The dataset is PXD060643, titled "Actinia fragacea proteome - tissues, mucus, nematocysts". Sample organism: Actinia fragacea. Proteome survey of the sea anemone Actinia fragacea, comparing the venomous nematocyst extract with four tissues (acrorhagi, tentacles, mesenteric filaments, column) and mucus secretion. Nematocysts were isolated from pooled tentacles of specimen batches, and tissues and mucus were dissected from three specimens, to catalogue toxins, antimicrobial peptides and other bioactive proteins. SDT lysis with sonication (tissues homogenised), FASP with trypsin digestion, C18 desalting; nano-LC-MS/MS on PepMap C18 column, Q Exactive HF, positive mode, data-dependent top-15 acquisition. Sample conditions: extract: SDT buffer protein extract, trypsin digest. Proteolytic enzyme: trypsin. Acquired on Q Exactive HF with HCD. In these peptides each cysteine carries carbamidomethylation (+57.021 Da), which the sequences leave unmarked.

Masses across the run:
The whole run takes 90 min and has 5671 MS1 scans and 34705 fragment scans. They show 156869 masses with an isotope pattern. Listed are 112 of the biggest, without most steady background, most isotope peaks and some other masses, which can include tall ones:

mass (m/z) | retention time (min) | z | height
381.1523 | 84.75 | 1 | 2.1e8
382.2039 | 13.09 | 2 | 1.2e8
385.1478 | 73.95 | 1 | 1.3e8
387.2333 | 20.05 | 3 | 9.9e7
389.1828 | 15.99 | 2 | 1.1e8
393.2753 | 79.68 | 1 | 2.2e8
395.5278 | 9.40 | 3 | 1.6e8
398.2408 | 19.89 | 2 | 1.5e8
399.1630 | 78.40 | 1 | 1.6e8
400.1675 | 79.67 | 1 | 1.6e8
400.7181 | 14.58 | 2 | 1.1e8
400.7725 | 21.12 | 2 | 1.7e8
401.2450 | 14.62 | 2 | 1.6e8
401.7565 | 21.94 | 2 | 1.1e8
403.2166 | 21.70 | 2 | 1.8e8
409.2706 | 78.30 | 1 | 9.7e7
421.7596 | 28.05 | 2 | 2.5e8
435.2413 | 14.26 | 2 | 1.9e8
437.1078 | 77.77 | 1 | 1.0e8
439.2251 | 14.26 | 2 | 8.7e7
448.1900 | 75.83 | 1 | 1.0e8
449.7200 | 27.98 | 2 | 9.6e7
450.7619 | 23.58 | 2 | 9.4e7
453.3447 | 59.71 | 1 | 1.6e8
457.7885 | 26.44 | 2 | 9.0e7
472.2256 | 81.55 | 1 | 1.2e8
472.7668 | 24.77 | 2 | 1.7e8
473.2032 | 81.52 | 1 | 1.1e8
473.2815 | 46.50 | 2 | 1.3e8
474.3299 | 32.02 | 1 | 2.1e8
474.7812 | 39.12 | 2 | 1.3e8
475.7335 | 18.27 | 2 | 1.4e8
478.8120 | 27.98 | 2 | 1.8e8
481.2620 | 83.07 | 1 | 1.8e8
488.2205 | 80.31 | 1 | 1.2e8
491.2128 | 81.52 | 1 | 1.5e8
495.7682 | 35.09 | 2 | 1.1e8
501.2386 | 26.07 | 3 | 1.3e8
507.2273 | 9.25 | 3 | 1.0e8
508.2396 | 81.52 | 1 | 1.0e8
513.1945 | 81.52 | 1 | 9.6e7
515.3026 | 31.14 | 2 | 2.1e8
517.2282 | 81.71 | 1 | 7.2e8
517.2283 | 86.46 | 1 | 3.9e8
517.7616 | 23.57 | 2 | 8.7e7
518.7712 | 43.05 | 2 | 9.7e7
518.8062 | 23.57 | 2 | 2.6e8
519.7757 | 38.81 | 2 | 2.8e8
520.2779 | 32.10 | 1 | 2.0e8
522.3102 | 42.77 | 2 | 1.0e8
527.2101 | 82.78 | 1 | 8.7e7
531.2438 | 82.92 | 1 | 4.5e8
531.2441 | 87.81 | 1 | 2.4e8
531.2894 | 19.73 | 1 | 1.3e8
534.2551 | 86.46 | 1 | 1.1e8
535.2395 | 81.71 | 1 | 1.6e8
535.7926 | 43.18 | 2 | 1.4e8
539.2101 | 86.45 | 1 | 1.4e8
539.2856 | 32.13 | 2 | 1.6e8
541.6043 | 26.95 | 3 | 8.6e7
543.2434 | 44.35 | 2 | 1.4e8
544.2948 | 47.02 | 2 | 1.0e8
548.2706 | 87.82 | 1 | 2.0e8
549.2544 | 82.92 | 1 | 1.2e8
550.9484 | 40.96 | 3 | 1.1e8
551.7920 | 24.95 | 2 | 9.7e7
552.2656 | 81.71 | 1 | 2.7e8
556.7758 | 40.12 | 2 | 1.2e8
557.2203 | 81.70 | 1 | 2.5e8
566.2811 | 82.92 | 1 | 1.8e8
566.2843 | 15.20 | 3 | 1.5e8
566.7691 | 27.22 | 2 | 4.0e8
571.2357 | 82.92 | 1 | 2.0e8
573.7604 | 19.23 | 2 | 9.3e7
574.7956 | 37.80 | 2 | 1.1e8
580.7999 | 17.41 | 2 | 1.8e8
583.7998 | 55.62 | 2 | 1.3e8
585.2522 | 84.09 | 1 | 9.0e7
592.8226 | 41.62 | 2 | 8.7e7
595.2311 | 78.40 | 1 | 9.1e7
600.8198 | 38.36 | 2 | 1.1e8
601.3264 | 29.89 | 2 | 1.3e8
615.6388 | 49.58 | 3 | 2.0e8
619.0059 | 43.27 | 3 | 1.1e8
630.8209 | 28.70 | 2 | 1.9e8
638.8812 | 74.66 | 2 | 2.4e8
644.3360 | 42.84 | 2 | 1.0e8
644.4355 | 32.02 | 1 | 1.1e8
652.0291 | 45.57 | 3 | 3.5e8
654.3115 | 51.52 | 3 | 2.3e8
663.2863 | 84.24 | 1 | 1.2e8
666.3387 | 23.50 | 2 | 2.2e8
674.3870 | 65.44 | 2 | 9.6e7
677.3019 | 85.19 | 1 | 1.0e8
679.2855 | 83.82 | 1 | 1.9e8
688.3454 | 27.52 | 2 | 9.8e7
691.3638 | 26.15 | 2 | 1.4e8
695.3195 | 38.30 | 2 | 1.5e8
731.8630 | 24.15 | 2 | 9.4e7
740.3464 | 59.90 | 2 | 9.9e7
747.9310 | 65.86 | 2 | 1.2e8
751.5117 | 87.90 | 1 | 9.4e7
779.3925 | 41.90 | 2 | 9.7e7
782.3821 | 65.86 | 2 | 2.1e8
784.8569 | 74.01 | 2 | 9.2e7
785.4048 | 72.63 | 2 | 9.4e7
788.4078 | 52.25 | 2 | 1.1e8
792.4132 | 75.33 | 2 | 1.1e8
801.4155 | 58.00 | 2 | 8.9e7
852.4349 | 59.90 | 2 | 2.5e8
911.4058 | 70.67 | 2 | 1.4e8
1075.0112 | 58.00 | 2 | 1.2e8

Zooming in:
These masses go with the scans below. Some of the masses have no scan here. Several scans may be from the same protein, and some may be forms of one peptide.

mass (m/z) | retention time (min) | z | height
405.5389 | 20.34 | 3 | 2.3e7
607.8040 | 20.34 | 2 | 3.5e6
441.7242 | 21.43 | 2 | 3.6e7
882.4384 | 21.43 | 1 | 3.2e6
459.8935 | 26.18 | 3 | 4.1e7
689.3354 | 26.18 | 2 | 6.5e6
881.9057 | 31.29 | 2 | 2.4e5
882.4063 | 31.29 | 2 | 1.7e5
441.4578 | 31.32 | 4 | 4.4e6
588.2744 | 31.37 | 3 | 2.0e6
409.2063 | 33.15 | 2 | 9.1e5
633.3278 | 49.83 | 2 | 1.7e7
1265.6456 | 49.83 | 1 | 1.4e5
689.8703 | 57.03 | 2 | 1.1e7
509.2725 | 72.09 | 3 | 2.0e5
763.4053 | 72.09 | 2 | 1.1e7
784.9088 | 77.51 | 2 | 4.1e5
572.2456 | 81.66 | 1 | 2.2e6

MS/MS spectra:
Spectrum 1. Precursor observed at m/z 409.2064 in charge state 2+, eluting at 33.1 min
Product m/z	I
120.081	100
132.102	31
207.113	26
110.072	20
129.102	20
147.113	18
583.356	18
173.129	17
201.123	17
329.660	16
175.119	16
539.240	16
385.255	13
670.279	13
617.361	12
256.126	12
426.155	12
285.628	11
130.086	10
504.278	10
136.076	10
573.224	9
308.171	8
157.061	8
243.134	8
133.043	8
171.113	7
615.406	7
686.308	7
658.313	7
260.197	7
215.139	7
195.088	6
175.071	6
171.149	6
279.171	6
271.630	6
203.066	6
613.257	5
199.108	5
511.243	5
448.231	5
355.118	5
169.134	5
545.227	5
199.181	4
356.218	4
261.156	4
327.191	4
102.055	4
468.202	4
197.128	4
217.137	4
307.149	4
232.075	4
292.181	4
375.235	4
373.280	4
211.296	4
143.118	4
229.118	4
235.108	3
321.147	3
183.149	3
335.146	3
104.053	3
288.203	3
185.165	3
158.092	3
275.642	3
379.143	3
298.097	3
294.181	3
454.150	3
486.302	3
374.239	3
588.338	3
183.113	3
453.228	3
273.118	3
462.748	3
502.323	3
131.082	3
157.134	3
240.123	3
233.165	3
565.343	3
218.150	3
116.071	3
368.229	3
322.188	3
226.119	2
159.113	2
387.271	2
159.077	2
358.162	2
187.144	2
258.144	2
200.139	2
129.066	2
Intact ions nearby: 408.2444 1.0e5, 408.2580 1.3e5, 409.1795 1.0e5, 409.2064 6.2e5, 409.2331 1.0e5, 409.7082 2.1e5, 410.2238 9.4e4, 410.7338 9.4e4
Candidates, best first:
1) IGHCAFL (uncertain, 40%)
Source protein: Uncharacterized protein LOC116298229 (LOC116298229, A0A6P8I3P0, Actinia tenebrosa), if the peptide is right
Peak identities: 110.072 = imm H; 120.081 = imm F; 132.102 = y1; 133.043 = imm C(cam); 143.118 = a2; 171.113 = b2; 279.171 = y2; 308.171 = b3; 355.118 = internal GHC; 379.143 = internal CAF; 426.155 = internal GHCA; 468.202 = b4; 511.243 = a5; 539.240 = b5; 658.313 = a6; 686.308 = b6

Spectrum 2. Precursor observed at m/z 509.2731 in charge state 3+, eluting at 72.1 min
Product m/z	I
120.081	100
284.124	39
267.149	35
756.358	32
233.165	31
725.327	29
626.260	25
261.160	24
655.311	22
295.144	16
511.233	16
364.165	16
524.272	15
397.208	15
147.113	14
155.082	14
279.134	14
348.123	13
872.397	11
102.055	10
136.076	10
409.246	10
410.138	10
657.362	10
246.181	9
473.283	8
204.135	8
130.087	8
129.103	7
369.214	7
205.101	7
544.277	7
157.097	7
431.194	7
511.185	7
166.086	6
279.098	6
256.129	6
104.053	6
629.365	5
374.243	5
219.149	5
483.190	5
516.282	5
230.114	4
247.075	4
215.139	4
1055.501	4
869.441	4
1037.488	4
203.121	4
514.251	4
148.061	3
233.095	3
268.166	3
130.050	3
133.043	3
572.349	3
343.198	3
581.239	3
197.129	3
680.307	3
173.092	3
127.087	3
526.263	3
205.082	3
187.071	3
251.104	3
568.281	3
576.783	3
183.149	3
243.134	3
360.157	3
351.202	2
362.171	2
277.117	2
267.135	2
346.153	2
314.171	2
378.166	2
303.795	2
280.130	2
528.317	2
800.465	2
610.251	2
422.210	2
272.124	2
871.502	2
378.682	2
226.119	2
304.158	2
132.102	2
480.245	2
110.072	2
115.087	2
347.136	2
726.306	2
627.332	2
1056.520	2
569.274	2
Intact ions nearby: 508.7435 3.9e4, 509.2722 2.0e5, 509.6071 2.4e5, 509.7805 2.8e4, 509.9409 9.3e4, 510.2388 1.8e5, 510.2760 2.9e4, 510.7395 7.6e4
Candidates, best first:
1) FIIPGEITMDYVK (secure, 99%)
Source protein: Uncharacterized protein LOC116298229 (LOC116298229, A0A6P8I3P0, Actinia tenebrosa)
Peak identities: 102.055 = imm E; 104.053 = imm M; 120.081 = imm F; 129.103 = y1-H2O; 130.087 = y1-NH3; 136.076 = imm Y; 147.113 = y1; 233.165 = a2; 246.181 = y2; 261.160 = b2; 268.166 = internal IPG; 284.124 = internal PGE; 348.123 = internal TMD; 374.243 = b3; 378.166 = internal DYV; 378.682 = y6^2; 397.208 = internal IPGE; 409.246 = y3; 410.138 = internal MDY; 511.185 = internal TMDY; 524.272 = y4; 528.317 = b5; 576.783 = y10^2; 629.365 = a6; 655.311 = y5; 657.362 = b6; 756.358 = y6; 869.441 = y7; 1037.488 = y9-H2O; 1055.501 = y9

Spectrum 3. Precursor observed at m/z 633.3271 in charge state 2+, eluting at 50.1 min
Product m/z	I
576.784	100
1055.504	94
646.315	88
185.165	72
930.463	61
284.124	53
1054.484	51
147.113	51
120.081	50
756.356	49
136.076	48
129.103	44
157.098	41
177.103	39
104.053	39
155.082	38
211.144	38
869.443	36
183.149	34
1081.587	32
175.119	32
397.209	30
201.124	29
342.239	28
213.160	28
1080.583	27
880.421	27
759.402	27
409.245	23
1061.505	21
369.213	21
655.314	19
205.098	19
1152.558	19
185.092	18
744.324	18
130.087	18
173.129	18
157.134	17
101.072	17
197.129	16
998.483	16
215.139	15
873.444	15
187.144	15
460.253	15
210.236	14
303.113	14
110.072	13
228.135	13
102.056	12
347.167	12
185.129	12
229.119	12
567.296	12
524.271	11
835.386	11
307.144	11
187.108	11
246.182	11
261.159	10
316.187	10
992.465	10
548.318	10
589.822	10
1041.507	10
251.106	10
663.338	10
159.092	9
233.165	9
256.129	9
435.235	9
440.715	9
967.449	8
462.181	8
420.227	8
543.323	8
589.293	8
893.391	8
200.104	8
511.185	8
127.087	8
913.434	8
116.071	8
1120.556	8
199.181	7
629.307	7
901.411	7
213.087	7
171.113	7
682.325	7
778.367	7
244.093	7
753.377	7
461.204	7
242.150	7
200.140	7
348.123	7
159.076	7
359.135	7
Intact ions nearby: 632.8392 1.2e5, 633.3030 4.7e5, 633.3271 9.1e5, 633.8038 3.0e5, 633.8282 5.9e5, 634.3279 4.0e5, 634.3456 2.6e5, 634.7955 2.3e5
Against scan 2, this peptide measures about 260.16 Da lighter. Recurring here: that scan's y2, y3, y4, y5, y6, y7, y9 and y10^2. Shifted by that mass: that scan's b6 to 397.209 (b4 here).
Candidates, best first:
1) IPGEITMDYVK (secure, 99%)
Source protein: Uncharacterized protein LOC116298229 (LOC116298229, A0A6P8I3P0, Actinia tenebrosa)
Peak identities: 102.056 = imm E; 104.053 = imm M; 129.103 = y1-H2O; 130.087 = y1-NH3; 136.076 = imm Y; 147.113 = y1; 183.149 = a2; 211.144 = b2; 246.182 = y2; 284.124 = internal PGE; 348.123 = internal TMD; 369.213 = a4; 397.209 = b4; 409.245 = y3; 461.204 = internal ITMD; 511.185 = internal TMDY; 524.271 = y4; 576.784 = y10^2; 655.314 = y5; 756.356 = y6; 869.443 = y7; 998.483 = y8; 1055.504 = y9; 1152.558 = y10

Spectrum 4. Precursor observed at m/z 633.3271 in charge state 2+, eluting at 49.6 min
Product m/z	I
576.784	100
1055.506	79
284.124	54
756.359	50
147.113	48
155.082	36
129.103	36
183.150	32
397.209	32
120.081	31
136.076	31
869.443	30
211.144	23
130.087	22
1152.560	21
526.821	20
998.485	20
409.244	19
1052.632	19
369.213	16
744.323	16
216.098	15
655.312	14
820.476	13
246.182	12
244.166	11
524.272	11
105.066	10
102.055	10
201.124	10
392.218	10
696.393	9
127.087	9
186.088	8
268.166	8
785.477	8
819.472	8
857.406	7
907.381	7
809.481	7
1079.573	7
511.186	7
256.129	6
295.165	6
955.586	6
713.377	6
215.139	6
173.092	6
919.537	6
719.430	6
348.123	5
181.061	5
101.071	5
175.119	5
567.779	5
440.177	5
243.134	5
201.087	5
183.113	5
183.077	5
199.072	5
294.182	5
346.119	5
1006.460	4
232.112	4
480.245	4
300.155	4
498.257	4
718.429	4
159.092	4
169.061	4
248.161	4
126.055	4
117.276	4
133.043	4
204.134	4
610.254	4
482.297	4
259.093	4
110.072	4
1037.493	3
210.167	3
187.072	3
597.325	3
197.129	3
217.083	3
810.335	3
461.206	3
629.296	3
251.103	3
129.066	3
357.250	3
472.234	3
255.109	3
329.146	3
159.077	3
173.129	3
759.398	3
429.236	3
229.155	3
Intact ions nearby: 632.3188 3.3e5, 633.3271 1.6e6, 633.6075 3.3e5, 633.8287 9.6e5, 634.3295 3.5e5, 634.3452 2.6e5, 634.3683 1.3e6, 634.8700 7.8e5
The same precursor as scan 3. Recurring here: that scan's y4, y5, y6, y7, y8, y9, y10 and y10^2.
Candidates, best first:
1) IPGEITMDYVK (secure, 99%)
Source protein: Uncharacterized protein LOC116298229 (LOC116298229, A0A6P8I3P0, Actinia tenebrosa)
Peak identities: 102.055 = imm E; 127.087 = internal PG-CO; 129.103 = y1-H2O; 130.087 = y1-NH3; 136.076 = imm Y; 147.113 = y1; 155.082 = internal PG; 159.077 = internal GE-CO; 169.061 = internal GE-H2O; 183.150 = a2; 187.072 = internal GE; 197.129 = internal IT-H2O; 211.144 = b2; 215.139 = internal IT; 229.155 = y2-NH3; 243.134 = internal EI; 246.182 = y2; 268.166 = b3; 284.124 = internal PGE; 300.155 = internal GEI; 348.123 = internal TMD; 369.213 = a4; 392.218 = y3-NH3; 397.209 = b4; 409.244 = y3; 461.206 = internal ITMD; 498.257 = internal PGEIT; 511.186 = internal TMDY; 524.272 = y4; 567.779 = y10-H2O^2; 576.784 = y10^2; 629.296 = internal PGEITM; 655.312 = y5; 756.359 = y6; 857.406 = b8; 869.443 = y7; 998.485 = y8; 1037.493 = y9-H2O; 1055.506 = y9; 1152.560 = y10

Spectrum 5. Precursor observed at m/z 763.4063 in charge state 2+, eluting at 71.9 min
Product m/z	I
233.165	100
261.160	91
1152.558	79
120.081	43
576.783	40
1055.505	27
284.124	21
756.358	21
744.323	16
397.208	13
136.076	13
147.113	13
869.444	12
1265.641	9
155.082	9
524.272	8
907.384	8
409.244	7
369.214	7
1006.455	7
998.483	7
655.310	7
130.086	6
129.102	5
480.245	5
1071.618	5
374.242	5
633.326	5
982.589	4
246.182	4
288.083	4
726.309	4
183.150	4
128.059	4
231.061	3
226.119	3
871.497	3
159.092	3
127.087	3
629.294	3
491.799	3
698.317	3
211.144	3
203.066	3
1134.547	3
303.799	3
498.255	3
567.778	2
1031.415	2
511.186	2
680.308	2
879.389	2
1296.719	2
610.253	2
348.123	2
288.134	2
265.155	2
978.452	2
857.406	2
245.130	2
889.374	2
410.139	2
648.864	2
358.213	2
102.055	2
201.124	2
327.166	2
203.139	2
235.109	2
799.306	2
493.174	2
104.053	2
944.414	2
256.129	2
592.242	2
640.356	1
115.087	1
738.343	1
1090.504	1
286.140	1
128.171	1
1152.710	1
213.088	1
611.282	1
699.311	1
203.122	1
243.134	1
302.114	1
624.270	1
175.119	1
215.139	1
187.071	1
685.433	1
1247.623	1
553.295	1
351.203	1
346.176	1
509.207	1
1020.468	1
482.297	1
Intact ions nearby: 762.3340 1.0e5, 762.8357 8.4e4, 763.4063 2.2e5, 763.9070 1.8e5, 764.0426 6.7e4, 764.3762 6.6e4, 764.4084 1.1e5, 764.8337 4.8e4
The same neutral mass as scan 2, at another charge and at about the same time. The peaks in common include that scan's y2, y3, y4, y5, y6, y7, y9 and y10^2.
Candidates, best first:
1) FIIPGEITMDYVK (secure, 99%)
Source protein: Uncharacterized protein LOC116298229 (LOC116298229, A0A6P8I3P0, Actinia tenebrosa)
Peak identities: 102.055 = imm E; 104.053 = imm M; 120.081 = imm F; 127.087 = internal PG-CO; 129.102 = y1-H2O; 130.086 = y1-NH3; 136.076 = imm Y; 147.113 = y1; 155.082 = internal PG; 183.150 = internal IP-CO; 187.071 = internal GE; 211.144 = internal IP; 215.139 = internal IT; 233.165 = a2; 243.134 = internal EI; 246.182 = y2; 261.160 = b2; 284.124 = internal PGE; 346.176 = internal ITM; 348.123 = internal TMD; 374.242 = b3; 397.208 = internal IPGE; 409.244 = y3; 410.139 = internal MDY; 498.255 = internal PGEIT; 509.207 = internal MDYV; 511.186 = internal TMDY; 524.272 = y4; 567.778 = y10-H2O^2; 576.783 = y10^2; 629.294 = internal PGEITM; 633.326 = y11^2; 655.310 = y5; 738.343 = y6-H2O; 756.358 = y6; 869.444 = y7; 871.497 = b8; 998.483 = y8; 1055.505 = y9; 1134.547 = y10-H2O; 1152.558 = y10; 1247.623 = y11-H2O; 1265.641 = y11

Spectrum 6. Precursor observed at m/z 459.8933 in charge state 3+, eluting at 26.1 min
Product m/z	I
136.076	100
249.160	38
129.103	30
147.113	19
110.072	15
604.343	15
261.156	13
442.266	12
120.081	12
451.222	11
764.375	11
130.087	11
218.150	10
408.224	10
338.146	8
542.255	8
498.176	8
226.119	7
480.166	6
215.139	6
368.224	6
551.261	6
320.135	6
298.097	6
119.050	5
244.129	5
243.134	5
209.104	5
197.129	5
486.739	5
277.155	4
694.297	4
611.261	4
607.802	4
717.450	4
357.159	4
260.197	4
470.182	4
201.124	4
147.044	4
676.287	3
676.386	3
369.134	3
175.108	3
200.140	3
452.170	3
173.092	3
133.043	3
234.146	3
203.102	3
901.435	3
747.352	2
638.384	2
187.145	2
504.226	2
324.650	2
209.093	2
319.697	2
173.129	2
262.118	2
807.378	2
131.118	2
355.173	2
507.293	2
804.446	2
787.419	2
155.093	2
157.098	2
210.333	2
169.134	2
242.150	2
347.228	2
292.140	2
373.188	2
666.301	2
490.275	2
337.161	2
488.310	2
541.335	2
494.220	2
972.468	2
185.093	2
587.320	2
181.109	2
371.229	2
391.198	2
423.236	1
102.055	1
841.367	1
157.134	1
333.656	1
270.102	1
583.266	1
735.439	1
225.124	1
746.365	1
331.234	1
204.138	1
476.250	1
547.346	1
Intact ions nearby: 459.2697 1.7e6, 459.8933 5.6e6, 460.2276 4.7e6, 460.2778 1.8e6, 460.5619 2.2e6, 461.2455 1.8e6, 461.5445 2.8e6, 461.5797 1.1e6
Candidates, best first:
1) YIEAHCPVFNK (secure, 99%)
Source protein: Uncharacterized protein LOC116298229 (LOC116298229, A0A6P8I3P0, Actinia tenebrosa)
Peak identities: 102.055 = imm E; 110.072 = imm H; 120.081 = imm F; 129.103 = y1-H2O; 130.087 = y1-NH3; 133.043 = imm C(cam); 136.076 = imm Y; 147.113 = y1; 169.134 = internal PV-CO; 181.109 = internal AH-CO; 197.129 = internal PV; 209.104 = internal AH; 215.139 = internal IE-CO; 225.124 = internal IE-H2O; 243.134 = internal IE; 244.129 = y2-NH3; 249.160 = a2; 261.156 = y2; 262.118 = internal FN; 270.102 = internal HC-CO; 277.155 = b2; 298.097 = internal HC; 320.135 = internal EAH-H2O; 338.146 = internal EAH; 357.159 = internal CPV; 369.134 = internal AHC; 391.198 = y3-NH3; 408.224 = y3; 451.222 = y7^2; 486.739 = y8^2; 494.220 = internal HCPV; 498.176 = internal EAHC; 504.226 = internal CPVF; 507.293 = y4; 542.255 = y9-H2O^2; 551.261 = y9^2; 587.320 = y5-NH3; 604.343 = y5; 607.802 = y10^2; 747.352 = y6-NH3; 764.375 = y6; 901.435 = y7; 972.468 = y8

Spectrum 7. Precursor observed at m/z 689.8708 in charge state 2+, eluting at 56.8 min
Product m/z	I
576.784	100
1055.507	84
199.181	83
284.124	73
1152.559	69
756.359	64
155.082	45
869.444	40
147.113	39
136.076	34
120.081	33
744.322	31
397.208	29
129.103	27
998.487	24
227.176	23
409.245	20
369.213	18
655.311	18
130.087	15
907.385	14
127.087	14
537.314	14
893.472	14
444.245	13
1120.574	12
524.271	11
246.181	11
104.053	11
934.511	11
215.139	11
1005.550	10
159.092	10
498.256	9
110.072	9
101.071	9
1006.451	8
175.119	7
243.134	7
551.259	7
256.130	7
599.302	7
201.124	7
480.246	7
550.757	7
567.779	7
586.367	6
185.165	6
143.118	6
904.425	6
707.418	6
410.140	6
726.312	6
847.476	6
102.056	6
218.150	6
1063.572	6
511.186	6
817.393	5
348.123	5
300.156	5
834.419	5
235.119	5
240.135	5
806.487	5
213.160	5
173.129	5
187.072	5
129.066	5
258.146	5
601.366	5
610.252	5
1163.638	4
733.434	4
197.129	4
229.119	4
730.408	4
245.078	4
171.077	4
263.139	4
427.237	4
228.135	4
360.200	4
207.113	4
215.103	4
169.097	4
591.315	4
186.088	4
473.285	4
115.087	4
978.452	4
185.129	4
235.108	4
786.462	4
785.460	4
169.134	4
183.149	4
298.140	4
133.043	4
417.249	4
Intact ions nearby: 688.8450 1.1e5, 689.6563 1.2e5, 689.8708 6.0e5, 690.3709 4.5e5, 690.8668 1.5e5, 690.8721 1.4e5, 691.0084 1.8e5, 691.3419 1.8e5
Relative to scan 3, the neutral mass is about 113.09 Da heavier. The peaks in common include that scan's y4, y5, y6, y7, y8, y9, y10 and y10^2.
Candidates, best first:
1) IIPGEITMDYVK (secure, 99%)
Source protein: Uncharacterized protein LOC116298229 (LOC116298229, A0A6P8I3P0, Actinia tenebrosa)
Peak identities: 102.056 = imm E; 104.053 = imm M; 127.087 = internal PG-CO; 129.103 = y1-H2O; 130.087 = y1-NH3; 136.076 = imm Y; 147.113 = y1; 155.082 = internal PG; 187.072 = internal GE; 197.129 = internal IT-H2O; 199.181 = a2; 215.139 = internal IT; 227.176 = b2; 243.134 = internal EI; 246.181 = y2; 263.139 = internal YV; 284.124 = internal PGE; 300.156 = internal GEI; 348.123 = internal TMD; 397.208 = internal IPGE; 409.245 = y3; 410.140 = internal MDY; 498.256 = internal PGEIT; 511.186 = internal TMDY; 524.271 = y4; 567.779 = y10-H2O^2; 576.784 = y10^2; 655.311 = y5; 756.359 = y6; 869.444 = y7; 998.487 = y8; 1055.507 = y9; 1152.559 = y10

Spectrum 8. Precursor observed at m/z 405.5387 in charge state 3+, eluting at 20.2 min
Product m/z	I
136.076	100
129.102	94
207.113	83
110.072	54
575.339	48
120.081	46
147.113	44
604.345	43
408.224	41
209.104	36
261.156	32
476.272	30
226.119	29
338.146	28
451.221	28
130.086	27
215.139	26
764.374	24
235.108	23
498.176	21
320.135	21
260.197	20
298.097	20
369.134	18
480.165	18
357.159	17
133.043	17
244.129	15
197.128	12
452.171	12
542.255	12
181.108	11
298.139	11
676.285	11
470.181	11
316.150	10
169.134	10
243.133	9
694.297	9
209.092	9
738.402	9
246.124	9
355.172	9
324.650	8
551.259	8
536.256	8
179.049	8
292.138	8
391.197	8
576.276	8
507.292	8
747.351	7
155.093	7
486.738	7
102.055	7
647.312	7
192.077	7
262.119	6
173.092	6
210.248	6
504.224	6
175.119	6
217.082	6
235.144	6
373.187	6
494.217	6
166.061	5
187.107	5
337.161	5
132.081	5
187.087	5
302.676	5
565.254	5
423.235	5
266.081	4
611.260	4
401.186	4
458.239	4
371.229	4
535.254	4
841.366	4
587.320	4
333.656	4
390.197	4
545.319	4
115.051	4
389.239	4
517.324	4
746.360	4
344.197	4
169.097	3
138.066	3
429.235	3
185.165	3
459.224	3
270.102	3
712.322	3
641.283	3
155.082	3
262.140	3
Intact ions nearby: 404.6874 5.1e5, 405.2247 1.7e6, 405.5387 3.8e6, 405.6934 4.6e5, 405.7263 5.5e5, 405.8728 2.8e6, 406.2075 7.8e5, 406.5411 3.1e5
Compared with scan 6, this peptide measures about 163.06 Da lighter. Recurring here: scan 6's y1, y2, y3, y4, y5, y6, y8^2 and y9^2.
Candidates, best first:
1) IEAHCPVFNK (secure, 99%)
Source protein: Uncharacterized protein LOC116298229 (LOC116298229, A0A6P8I3P0, Actinia tenebrosa)
Peak identities: 102.055 = imm E; 110.072 = imm H; 120.081 = imm F; 129.102 = y1-H2O; 130.086 = y1-NH3; 133.043 = imm C(cam); 147.113 = y1; 215.139 = a2; 226.119 = b4^2; 243.133 = b2; 244.129 = y2-NH3; 261.156 = y2; 302.676 = y5^2; 320.135 = internal EAH-H2O; 338.146 = internal EAH; 344.197 = internal PVF; 357.159 = internal CPV; 369.134 = internal AHC; 391.197 = y3-NH3; 408.224 = y3; 458.239 = internal PVFN; 486.738 = y8^2; 494.217 = internal HCPV; 498.176 = internal EAHC; 504.224 = internal CPVF; 507.292 = y4; 542.255 = y9-H2O^2; 551.259 = y9^2; 587.320 = y5-NH3; 604.345 = y5; 611.260 = b5; 747.351 = y6-NH3; 764.374 = y6

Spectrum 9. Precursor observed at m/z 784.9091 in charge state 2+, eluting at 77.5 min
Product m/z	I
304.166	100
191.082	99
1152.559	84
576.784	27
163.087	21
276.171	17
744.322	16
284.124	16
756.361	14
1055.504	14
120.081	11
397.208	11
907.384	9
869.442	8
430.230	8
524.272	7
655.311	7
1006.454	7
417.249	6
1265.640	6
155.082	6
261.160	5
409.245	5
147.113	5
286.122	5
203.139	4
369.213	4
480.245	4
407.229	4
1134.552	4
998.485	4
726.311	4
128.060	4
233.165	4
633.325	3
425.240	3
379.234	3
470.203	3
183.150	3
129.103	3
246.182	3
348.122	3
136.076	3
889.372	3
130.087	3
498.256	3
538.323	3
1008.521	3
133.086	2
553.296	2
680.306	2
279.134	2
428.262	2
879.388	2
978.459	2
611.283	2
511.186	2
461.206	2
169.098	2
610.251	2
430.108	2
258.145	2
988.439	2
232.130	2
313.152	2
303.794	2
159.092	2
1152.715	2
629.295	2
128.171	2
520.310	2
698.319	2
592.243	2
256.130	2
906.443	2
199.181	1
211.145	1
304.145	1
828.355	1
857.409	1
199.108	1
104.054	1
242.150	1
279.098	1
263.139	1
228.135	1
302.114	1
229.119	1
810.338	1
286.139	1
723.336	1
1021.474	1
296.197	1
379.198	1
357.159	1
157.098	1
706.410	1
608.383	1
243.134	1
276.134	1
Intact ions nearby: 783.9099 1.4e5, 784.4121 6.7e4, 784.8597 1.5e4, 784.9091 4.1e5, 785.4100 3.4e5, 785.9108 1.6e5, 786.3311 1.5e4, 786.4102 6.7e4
Compared with scan 5, the neutral mass is about 43.01 Da heavier. Recurring here: that scan's y6, y7, y8, y9, y10, y10^2, y11 and y11^2. Shifted by that mass: that scan's b2 to 304.166, b3 to 417.249.
Candidates, best first:
1) (carb)-FIIPGEITMDYVK (probable, 90%)
Source protein: Uncharacterized protein LOC116298229 (LOC116298229, A0A6P8I3P0, Actinia tenebrosa)
Peak identities: 104.054 = imm M; 120.081 = imm F; 129.103 = y1-H2O; 130.087 = y1-NH3; 136.076 = imm Y; 147.113 = y1; 155.082 = internal PG; 163.087 = a1; 183.150 = internal IP-CO; 191.082 = b1; 211.145 = internal IP; 243.134 = internal EI; 246.182 = y2; 263.139 = internal YV; 276.171 = a2; 279.098 = internal DY; 284.124 = internal PGE; 304.166 = b2; 348.122 = internal TMD; 397.208 = internal IPGE; 409.245 = y3; 417.249 = b3; 461.206 = internal ITMD; 498.256 = internal PGEIT; 511.186 = internal TMDY; 524.272 = y4; 576.784 = y10^2; 629.295 = internal PGEITM; 633.325 = y11^2; 655.311 = y5; 756.361 = y6; 869.442 = y7; 998.485 = y8; 1055.504 = y9; 1134.552 = y10-H2O; 1152.559 = y10; 1265.640 = y11

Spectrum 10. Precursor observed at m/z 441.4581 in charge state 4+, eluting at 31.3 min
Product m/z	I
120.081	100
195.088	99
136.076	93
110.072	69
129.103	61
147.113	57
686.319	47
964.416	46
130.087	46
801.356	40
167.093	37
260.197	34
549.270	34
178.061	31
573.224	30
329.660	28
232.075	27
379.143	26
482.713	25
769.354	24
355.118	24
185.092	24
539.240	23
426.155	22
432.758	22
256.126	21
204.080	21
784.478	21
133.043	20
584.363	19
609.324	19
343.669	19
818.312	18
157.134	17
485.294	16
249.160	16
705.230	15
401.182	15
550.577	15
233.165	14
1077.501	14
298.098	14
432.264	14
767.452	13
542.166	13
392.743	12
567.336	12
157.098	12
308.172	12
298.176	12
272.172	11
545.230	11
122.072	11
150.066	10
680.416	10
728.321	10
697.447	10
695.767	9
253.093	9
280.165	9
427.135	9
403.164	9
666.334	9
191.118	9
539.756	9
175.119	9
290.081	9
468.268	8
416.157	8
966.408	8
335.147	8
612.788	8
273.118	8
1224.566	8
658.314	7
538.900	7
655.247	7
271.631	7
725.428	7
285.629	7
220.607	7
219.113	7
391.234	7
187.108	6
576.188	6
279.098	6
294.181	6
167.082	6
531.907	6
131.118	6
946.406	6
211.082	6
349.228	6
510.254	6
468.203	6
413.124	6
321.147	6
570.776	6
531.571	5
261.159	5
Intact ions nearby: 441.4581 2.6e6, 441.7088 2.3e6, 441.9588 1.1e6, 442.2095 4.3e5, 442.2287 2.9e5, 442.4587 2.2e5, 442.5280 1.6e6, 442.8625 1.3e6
Candidates, best first:
1) IGHCAFLYDHCELK (secure, 99%)
Source protein: Uncharacterized protein LOC116298229 (LOC116298229, A0A6P8I3P0, Actinia tenebrosa)
Peak identities: 110.072 = imm H; 120.081 = imm F; 129.103 = y1-H2O; 130.087 = y1-NH3; 133.043 = imm C(cam); 136.076 = imm Y; 147.113 = y1; 260.197 = y2; 308.172 = b3; 343.669 = y5^2; 355.118 = internal GHC; 379.143 = internal CAF; 401.182 = y6^2; 403.164 = internal CEL; 413.124 = internal DHC; 416.157 = internal YDH; 426.155 = internal GHCA; 468.203 = b4; 482.713 = y7^2; 531.571 = y12^3; 531.907 = y12^3 iso1; 539.240 = b5; 542.166 = internal DHCE; 549.270 = y4; 550.577 = y13^3; 576.188 = internal YDHC; 612.788 = y9^2; 728.321 = y11^2; 801.356 = y6; 946.406 = y7-H2O; 964.416 = y7; 1224.566 = y9

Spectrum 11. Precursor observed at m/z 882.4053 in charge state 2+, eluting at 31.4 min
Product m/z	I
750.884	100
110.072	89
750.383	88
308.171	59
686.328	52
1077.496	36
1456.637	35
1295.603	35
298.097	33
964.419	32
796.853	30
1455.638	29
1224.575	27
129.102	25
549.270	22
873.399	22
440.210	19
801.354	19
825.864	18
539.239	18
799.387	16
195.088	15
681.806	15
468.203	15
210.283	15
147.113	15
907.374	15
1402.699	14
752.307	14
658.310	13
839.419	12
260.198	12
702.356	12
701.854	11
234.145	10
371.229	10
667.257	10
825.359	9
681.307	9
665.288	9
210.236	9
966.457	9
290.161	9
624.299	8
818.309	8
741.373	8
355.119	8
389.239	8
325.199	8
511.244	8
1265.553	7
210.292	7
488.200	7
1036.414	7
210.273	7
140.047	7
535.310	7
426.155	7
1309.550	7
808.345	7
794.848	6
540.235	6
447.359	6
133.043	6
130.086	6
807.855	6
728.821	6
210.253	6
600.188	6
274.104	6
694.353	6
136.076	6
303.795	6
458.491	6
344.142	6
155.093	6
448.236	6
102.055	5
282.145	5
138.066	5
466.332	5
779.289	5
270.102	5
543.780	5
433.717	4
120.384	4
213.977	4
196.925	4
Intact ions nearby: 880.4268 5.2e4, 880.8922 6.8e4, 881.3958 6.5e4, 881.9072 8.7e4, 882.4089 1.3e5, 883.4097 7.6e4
Candidates, best first:
1) IGHCAFLYDHCELK via the M+1 peak (secure, 99%)
Source protein: Uncharacterized protein LOC116298229 (LOC116298229, A0A6P8I3P0, Actinia tenebrosa)
Peak identities: 102.055 = imm E; 110.072 = imm H; 129.102 = y1-H2O; 130.086 = y1-NH3; 133.043 = imm C(cam); 136.076 = imm Y; 147.113 = y1; 195.088 = internal GH; 260.198 = y2; 270.102 = internal HC-CO; 290.161 = b3-H2O; 298.097 = internal HC; 308.171 = b3; 355.119 = internal GHC; 371.229 = y3-H2O; 389.239 = y3; 426.155 = internal GHCA; 440.210 = a4; 468.203 = b4; 511.244 = a5; 539.239 = b5; 549.270 = y4; 686.328 = y5; 752.307 = b12^2; 796.853 = y12^2; 799.387 = b7; 801.354 = y6; 825.359 = y13^2; 825.864 = y13^2 iso1; 873.399 = precursor-NH3^2; 964.419 = y7; 1224.575 = y9; 1295.603 = y10; 1455.638 = y11; 1456.637 = y11 iso1

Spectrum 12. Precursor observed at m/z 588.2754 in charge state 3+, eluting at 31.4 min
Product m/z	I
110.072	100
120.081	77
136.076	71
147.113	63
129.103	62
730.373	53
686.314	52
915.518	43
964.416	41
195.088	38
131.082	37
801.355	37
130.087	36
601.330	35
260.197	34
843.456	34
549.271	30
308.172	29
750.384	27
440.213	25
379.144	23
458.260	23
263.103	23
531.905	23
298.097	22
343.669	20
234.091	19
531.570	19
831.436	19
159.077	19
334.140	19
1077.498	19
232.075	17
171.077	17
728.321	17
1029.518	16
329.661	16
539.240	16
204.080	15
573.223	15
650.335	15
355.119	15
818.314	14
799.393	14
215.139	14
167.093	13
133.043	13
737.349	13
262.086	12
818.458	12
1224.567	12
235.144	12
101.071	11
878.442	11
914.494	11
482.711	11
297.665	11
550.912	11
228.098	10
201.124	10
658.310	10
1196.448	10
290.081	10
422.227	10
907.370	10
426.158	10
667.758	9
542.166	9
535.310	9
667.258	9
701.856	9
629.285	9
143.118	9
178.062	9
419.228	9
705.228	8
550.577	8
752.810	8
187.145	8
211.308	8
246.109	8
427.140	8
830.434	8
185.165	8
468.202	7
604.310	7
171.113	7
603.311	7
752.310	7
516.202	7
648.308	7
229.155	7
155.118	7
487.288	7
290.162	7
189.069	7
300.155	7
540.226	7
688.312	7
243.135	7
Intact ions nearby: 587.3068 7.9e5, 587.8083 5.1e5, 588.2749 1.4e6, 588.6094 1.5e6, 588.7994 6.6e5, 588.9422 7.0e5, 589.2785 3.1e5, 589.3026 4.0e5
The same neutral mass as scan 10, at another charge and at about the same time. Shared peaks include that scan's y5^2, y6, y7, y7^2, y9, y11^2, y12^3 and y13^3.
Candidates, best first:
1) IGHCAFLYDHCELK (secure, 99%)
Source protein: Uncharacterized protein LOC116298229 (LOC116298229, A0A6P8I3P0, Actinia tenebrosa)
Peak identities: 110.072 = imm H; 120.081 = imm F; 129.103 = y1-H2O; 130.087 = y1-NH3; 133.043 = imm C(cam); 136.076 = imm Y; 143.118 = a2; 147.113 = y1; 171.113 = b2; 260.197 = y2; 290.162 = b3-H2O; 308.172 = b3; 343.669 = y5^2; 355.119 = internal GHC; 379.144 = internal CAF; 426.158 = internal GHCA; 427.140 = internal HCE; 468.202 = b4; 482.711 = y7^2; 516.202 = internal HCAF; 531.570 = y12^3; 531.905 = y12^3 iso1; 539.240 = b5; 540.226 = internal HCEL; 542.166 = internal DHCE; 549.271 = y4; 550.577 = y13^3; 550.912 = y13^3 iso1; 648.308 = y10^2; 658.310 = a6; 686.314 = b6; 728.321 = y11^2; 752.310 = b12^2; 752.810 = b12^2 iso1; 799.393 = b7; 801.355 = y6; 964.416 = y7; 1224.567 = y9

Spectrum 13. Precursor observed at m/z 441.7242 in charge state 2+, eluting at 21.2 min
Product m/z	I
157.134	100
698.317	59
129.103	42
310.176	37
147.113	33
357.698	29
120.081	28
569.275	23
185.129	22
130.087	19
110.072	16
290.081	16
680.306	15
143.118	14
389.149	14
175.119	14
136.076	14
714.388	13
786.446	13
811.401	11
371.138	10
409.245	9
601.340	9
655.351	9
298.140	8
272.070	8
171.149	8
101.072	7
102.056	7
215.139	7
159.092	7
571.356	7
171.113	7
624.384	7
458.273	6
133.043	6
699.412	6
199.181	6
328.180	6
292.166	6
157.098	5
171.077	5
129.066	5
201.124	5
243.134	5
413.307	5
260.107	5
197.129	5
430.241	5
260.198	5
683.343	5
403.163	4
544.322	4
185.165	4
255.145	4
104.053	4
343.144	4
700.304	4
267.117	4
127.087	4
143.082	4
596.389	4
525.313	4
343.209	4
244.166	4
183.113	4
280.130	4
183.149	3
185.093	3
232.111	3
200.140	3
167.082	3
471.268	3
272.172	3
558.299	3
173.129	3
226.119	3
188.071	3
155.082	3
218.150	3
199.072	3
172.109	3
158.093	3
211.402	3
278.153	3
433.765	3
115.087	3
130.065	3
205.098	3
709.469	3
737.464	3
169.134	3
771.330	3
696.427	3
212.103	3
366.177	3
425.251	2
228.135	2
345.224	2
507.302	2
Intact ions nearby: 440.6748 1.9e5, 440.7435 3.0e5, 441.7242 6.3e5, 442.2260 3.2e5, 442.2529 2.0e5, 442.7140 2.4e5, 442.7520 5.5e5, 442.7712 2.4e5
Candidates, best first:
1) ALECVYK (secure, 99%)
Source protein: Uncharacterized protein LOC116298229 (LOC116298229, A0A6P8I3P0, Actinia tenebrosa)
Peak identities: 102.056 = imm E; 129.103 = y1-H2O; 130.087 = y1-NH3; 133.043 = imm C(cam); 136.076 = imm Y; 147.113 = y1; 157.134 = a2; 185.129 = b2; 292.166 = y2-H2O; 310.176 = y2; 371.138 = internal ECV-H2O; 389.149 = internal ECV; 403.163 = internal LEC; 409.245 = y3; 569.275 = y4; 680.306 = y5-H2O; 698.317 = y5; 811.401 = y6

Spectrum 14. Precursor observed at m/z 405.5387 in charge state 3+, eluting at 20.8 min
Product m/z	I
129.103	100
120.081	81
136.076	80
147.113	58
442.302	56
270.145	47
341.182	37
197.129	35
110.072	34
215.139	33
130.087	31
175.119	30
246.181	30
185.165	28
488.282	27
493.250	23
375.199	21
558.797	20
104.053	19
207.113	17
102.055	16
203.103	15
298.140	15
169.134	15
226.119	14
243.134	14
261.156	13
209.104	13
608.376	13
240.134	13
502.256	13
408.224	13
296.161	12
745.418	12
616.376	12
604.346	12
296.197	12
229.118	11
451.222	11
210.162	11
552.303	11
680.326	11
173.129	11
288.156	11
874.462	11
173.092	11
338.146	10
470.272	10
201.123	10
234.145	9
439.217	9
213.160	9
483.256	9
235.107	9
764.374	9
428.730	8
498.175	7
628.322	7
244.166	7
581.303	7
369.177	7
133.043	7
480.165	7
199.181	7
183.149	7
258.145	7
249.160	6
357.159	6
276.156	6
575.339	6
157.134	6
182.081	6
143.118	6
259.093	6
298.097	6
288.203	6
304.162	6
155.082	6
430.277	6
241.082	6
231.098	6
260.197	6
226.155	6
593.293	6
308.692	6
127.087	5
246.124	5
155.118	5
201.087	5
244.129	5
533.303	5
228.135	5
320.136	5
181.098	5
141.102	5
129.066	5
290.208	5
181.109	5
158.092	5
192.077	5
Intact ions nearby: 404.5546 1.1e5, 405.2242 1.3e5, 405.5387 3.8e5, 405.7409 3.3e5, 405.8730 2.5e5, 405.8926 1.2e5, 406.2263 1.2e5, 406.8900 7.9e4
The same precursor as scan 8. Recurring here: scan 8's b2, b4^2, y1, y2, y3, y5 and y6.
Candidates, best first:
1) IEAHCPVFNK (secure, 99%)
Source protein: Uncharacterized protein LOC116298229 (LOC116298229, A0A6P8I3P0, Actinia tenebrosa)
Peak identities: 102.055 = imm E; 110.072 = imm H; 120.081 = imm F; 129.103 = y1-H2O; 130.087 = y1-NH3; 133.043 = imm C(cam); 147.113 = y1; 215.139 = a2; 226.119 = b4^2; 243.134 = b2; 244.129 = y2-NH3; 261.156 = y2; 296.161 = b3-H2O; 320.136 = internal EAH-H2O; 338.146 = internal EAH; 357.159 = internal CPV; 408.224 = y3; 498.175 = internal EAHC; 604.346 = y5; 764.374 = y6

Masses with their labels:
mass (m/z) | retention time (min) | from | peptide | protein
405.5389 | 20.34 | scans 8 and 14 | IEAHCPVFNK | Uncharacterized protein LOC116298229 (A0A6P8I3P0)
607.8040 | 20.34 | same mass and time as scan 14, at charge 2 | IEAHCPVFNK | Uncharacterized protein LOC116298229 (A0A6P8I3P0)
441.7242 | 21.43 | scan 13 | ALECVYK | Uncharacterized protein LOC116298229 (A0A6P8I3P0)
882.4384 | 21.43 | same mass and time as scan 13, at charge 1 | ALECVYK | Uncharacterized protein LOC116298229 (A0A6P8I3P0)
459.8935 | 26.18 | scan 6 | YIEAHCPVFNK | Uncharacterized protein LOC116298229 (A0A6P8I3P0)
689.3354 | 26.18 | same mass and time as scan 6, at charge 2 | YIEAHCPVFNK | Uncharacterized protein LOC116298229 (A0A6P8I3P0)
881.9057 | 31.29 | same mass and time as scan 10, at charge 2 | IGHCAFLYDHCELK | Uncharacterized protein LOC116298229 (A0A6P8I3P0)
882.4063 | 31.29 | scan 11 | IGHCAFLYDHCELK via the M+1 peak | Uncharacterized protein LOC116298229 (A0A6P8I3P0)
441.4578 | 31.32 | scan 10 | IGHCAFLYDHCELK | Uncharacterized protein LOC116298229 (A0A6P8I3P0)
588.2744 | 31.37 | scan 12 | IGHCAFLYDHCELK | Uncharacterized protein LOC116298229 (A0A6P8I3P0)
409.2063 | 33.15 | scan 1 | IGHCAFL (only a guess) | Uncharacterized protein LOC116298229 (A0A6P8I3P0), if the peptide is right
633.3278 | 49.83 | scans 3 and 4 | IPGEITMDYVK | Uncharacterized protein LOC116298229 (A0A6P8I3P0)
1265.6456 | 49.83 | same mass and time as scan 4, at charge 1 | IPGEITMDYVK | Uncharacterized protein LOC116298229 (A0A6P8I3P0)
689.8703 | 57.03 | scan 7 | IIPGEITMDYVK | Uncharacterized protein LOC116298229 (A0A6P8I3P0)
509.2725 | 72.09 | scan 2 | FIIPGEITMDYVK | Uncharacterized protein LOC116298229 (A0A6P8I3P0)
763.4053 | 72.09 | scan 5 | FIIPGEITMDYVK | Uncharacterized protein LOC116298229 (A0A6P8I3P0)
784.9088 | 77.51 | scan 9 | (carb)-FIIPGEITMDYVK | Uncharacterized protein LOC116298229 (A0A6P8I3P0)
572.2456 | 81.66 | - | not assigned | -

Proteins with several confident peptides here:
- Scans 2, 3, 4, 5, 6, 7, 8, 9, 10, 11, 12, 13 and 14: 7 peptides of Uncharacterized protein LOC116298229 (LOC116298229, A0A6P8I3P0, Actinia tenebrosa). These scans cover residues 191-201, 292-304, 368-374 and 383-396 of its 405 residues. Scan 1 may belong here too.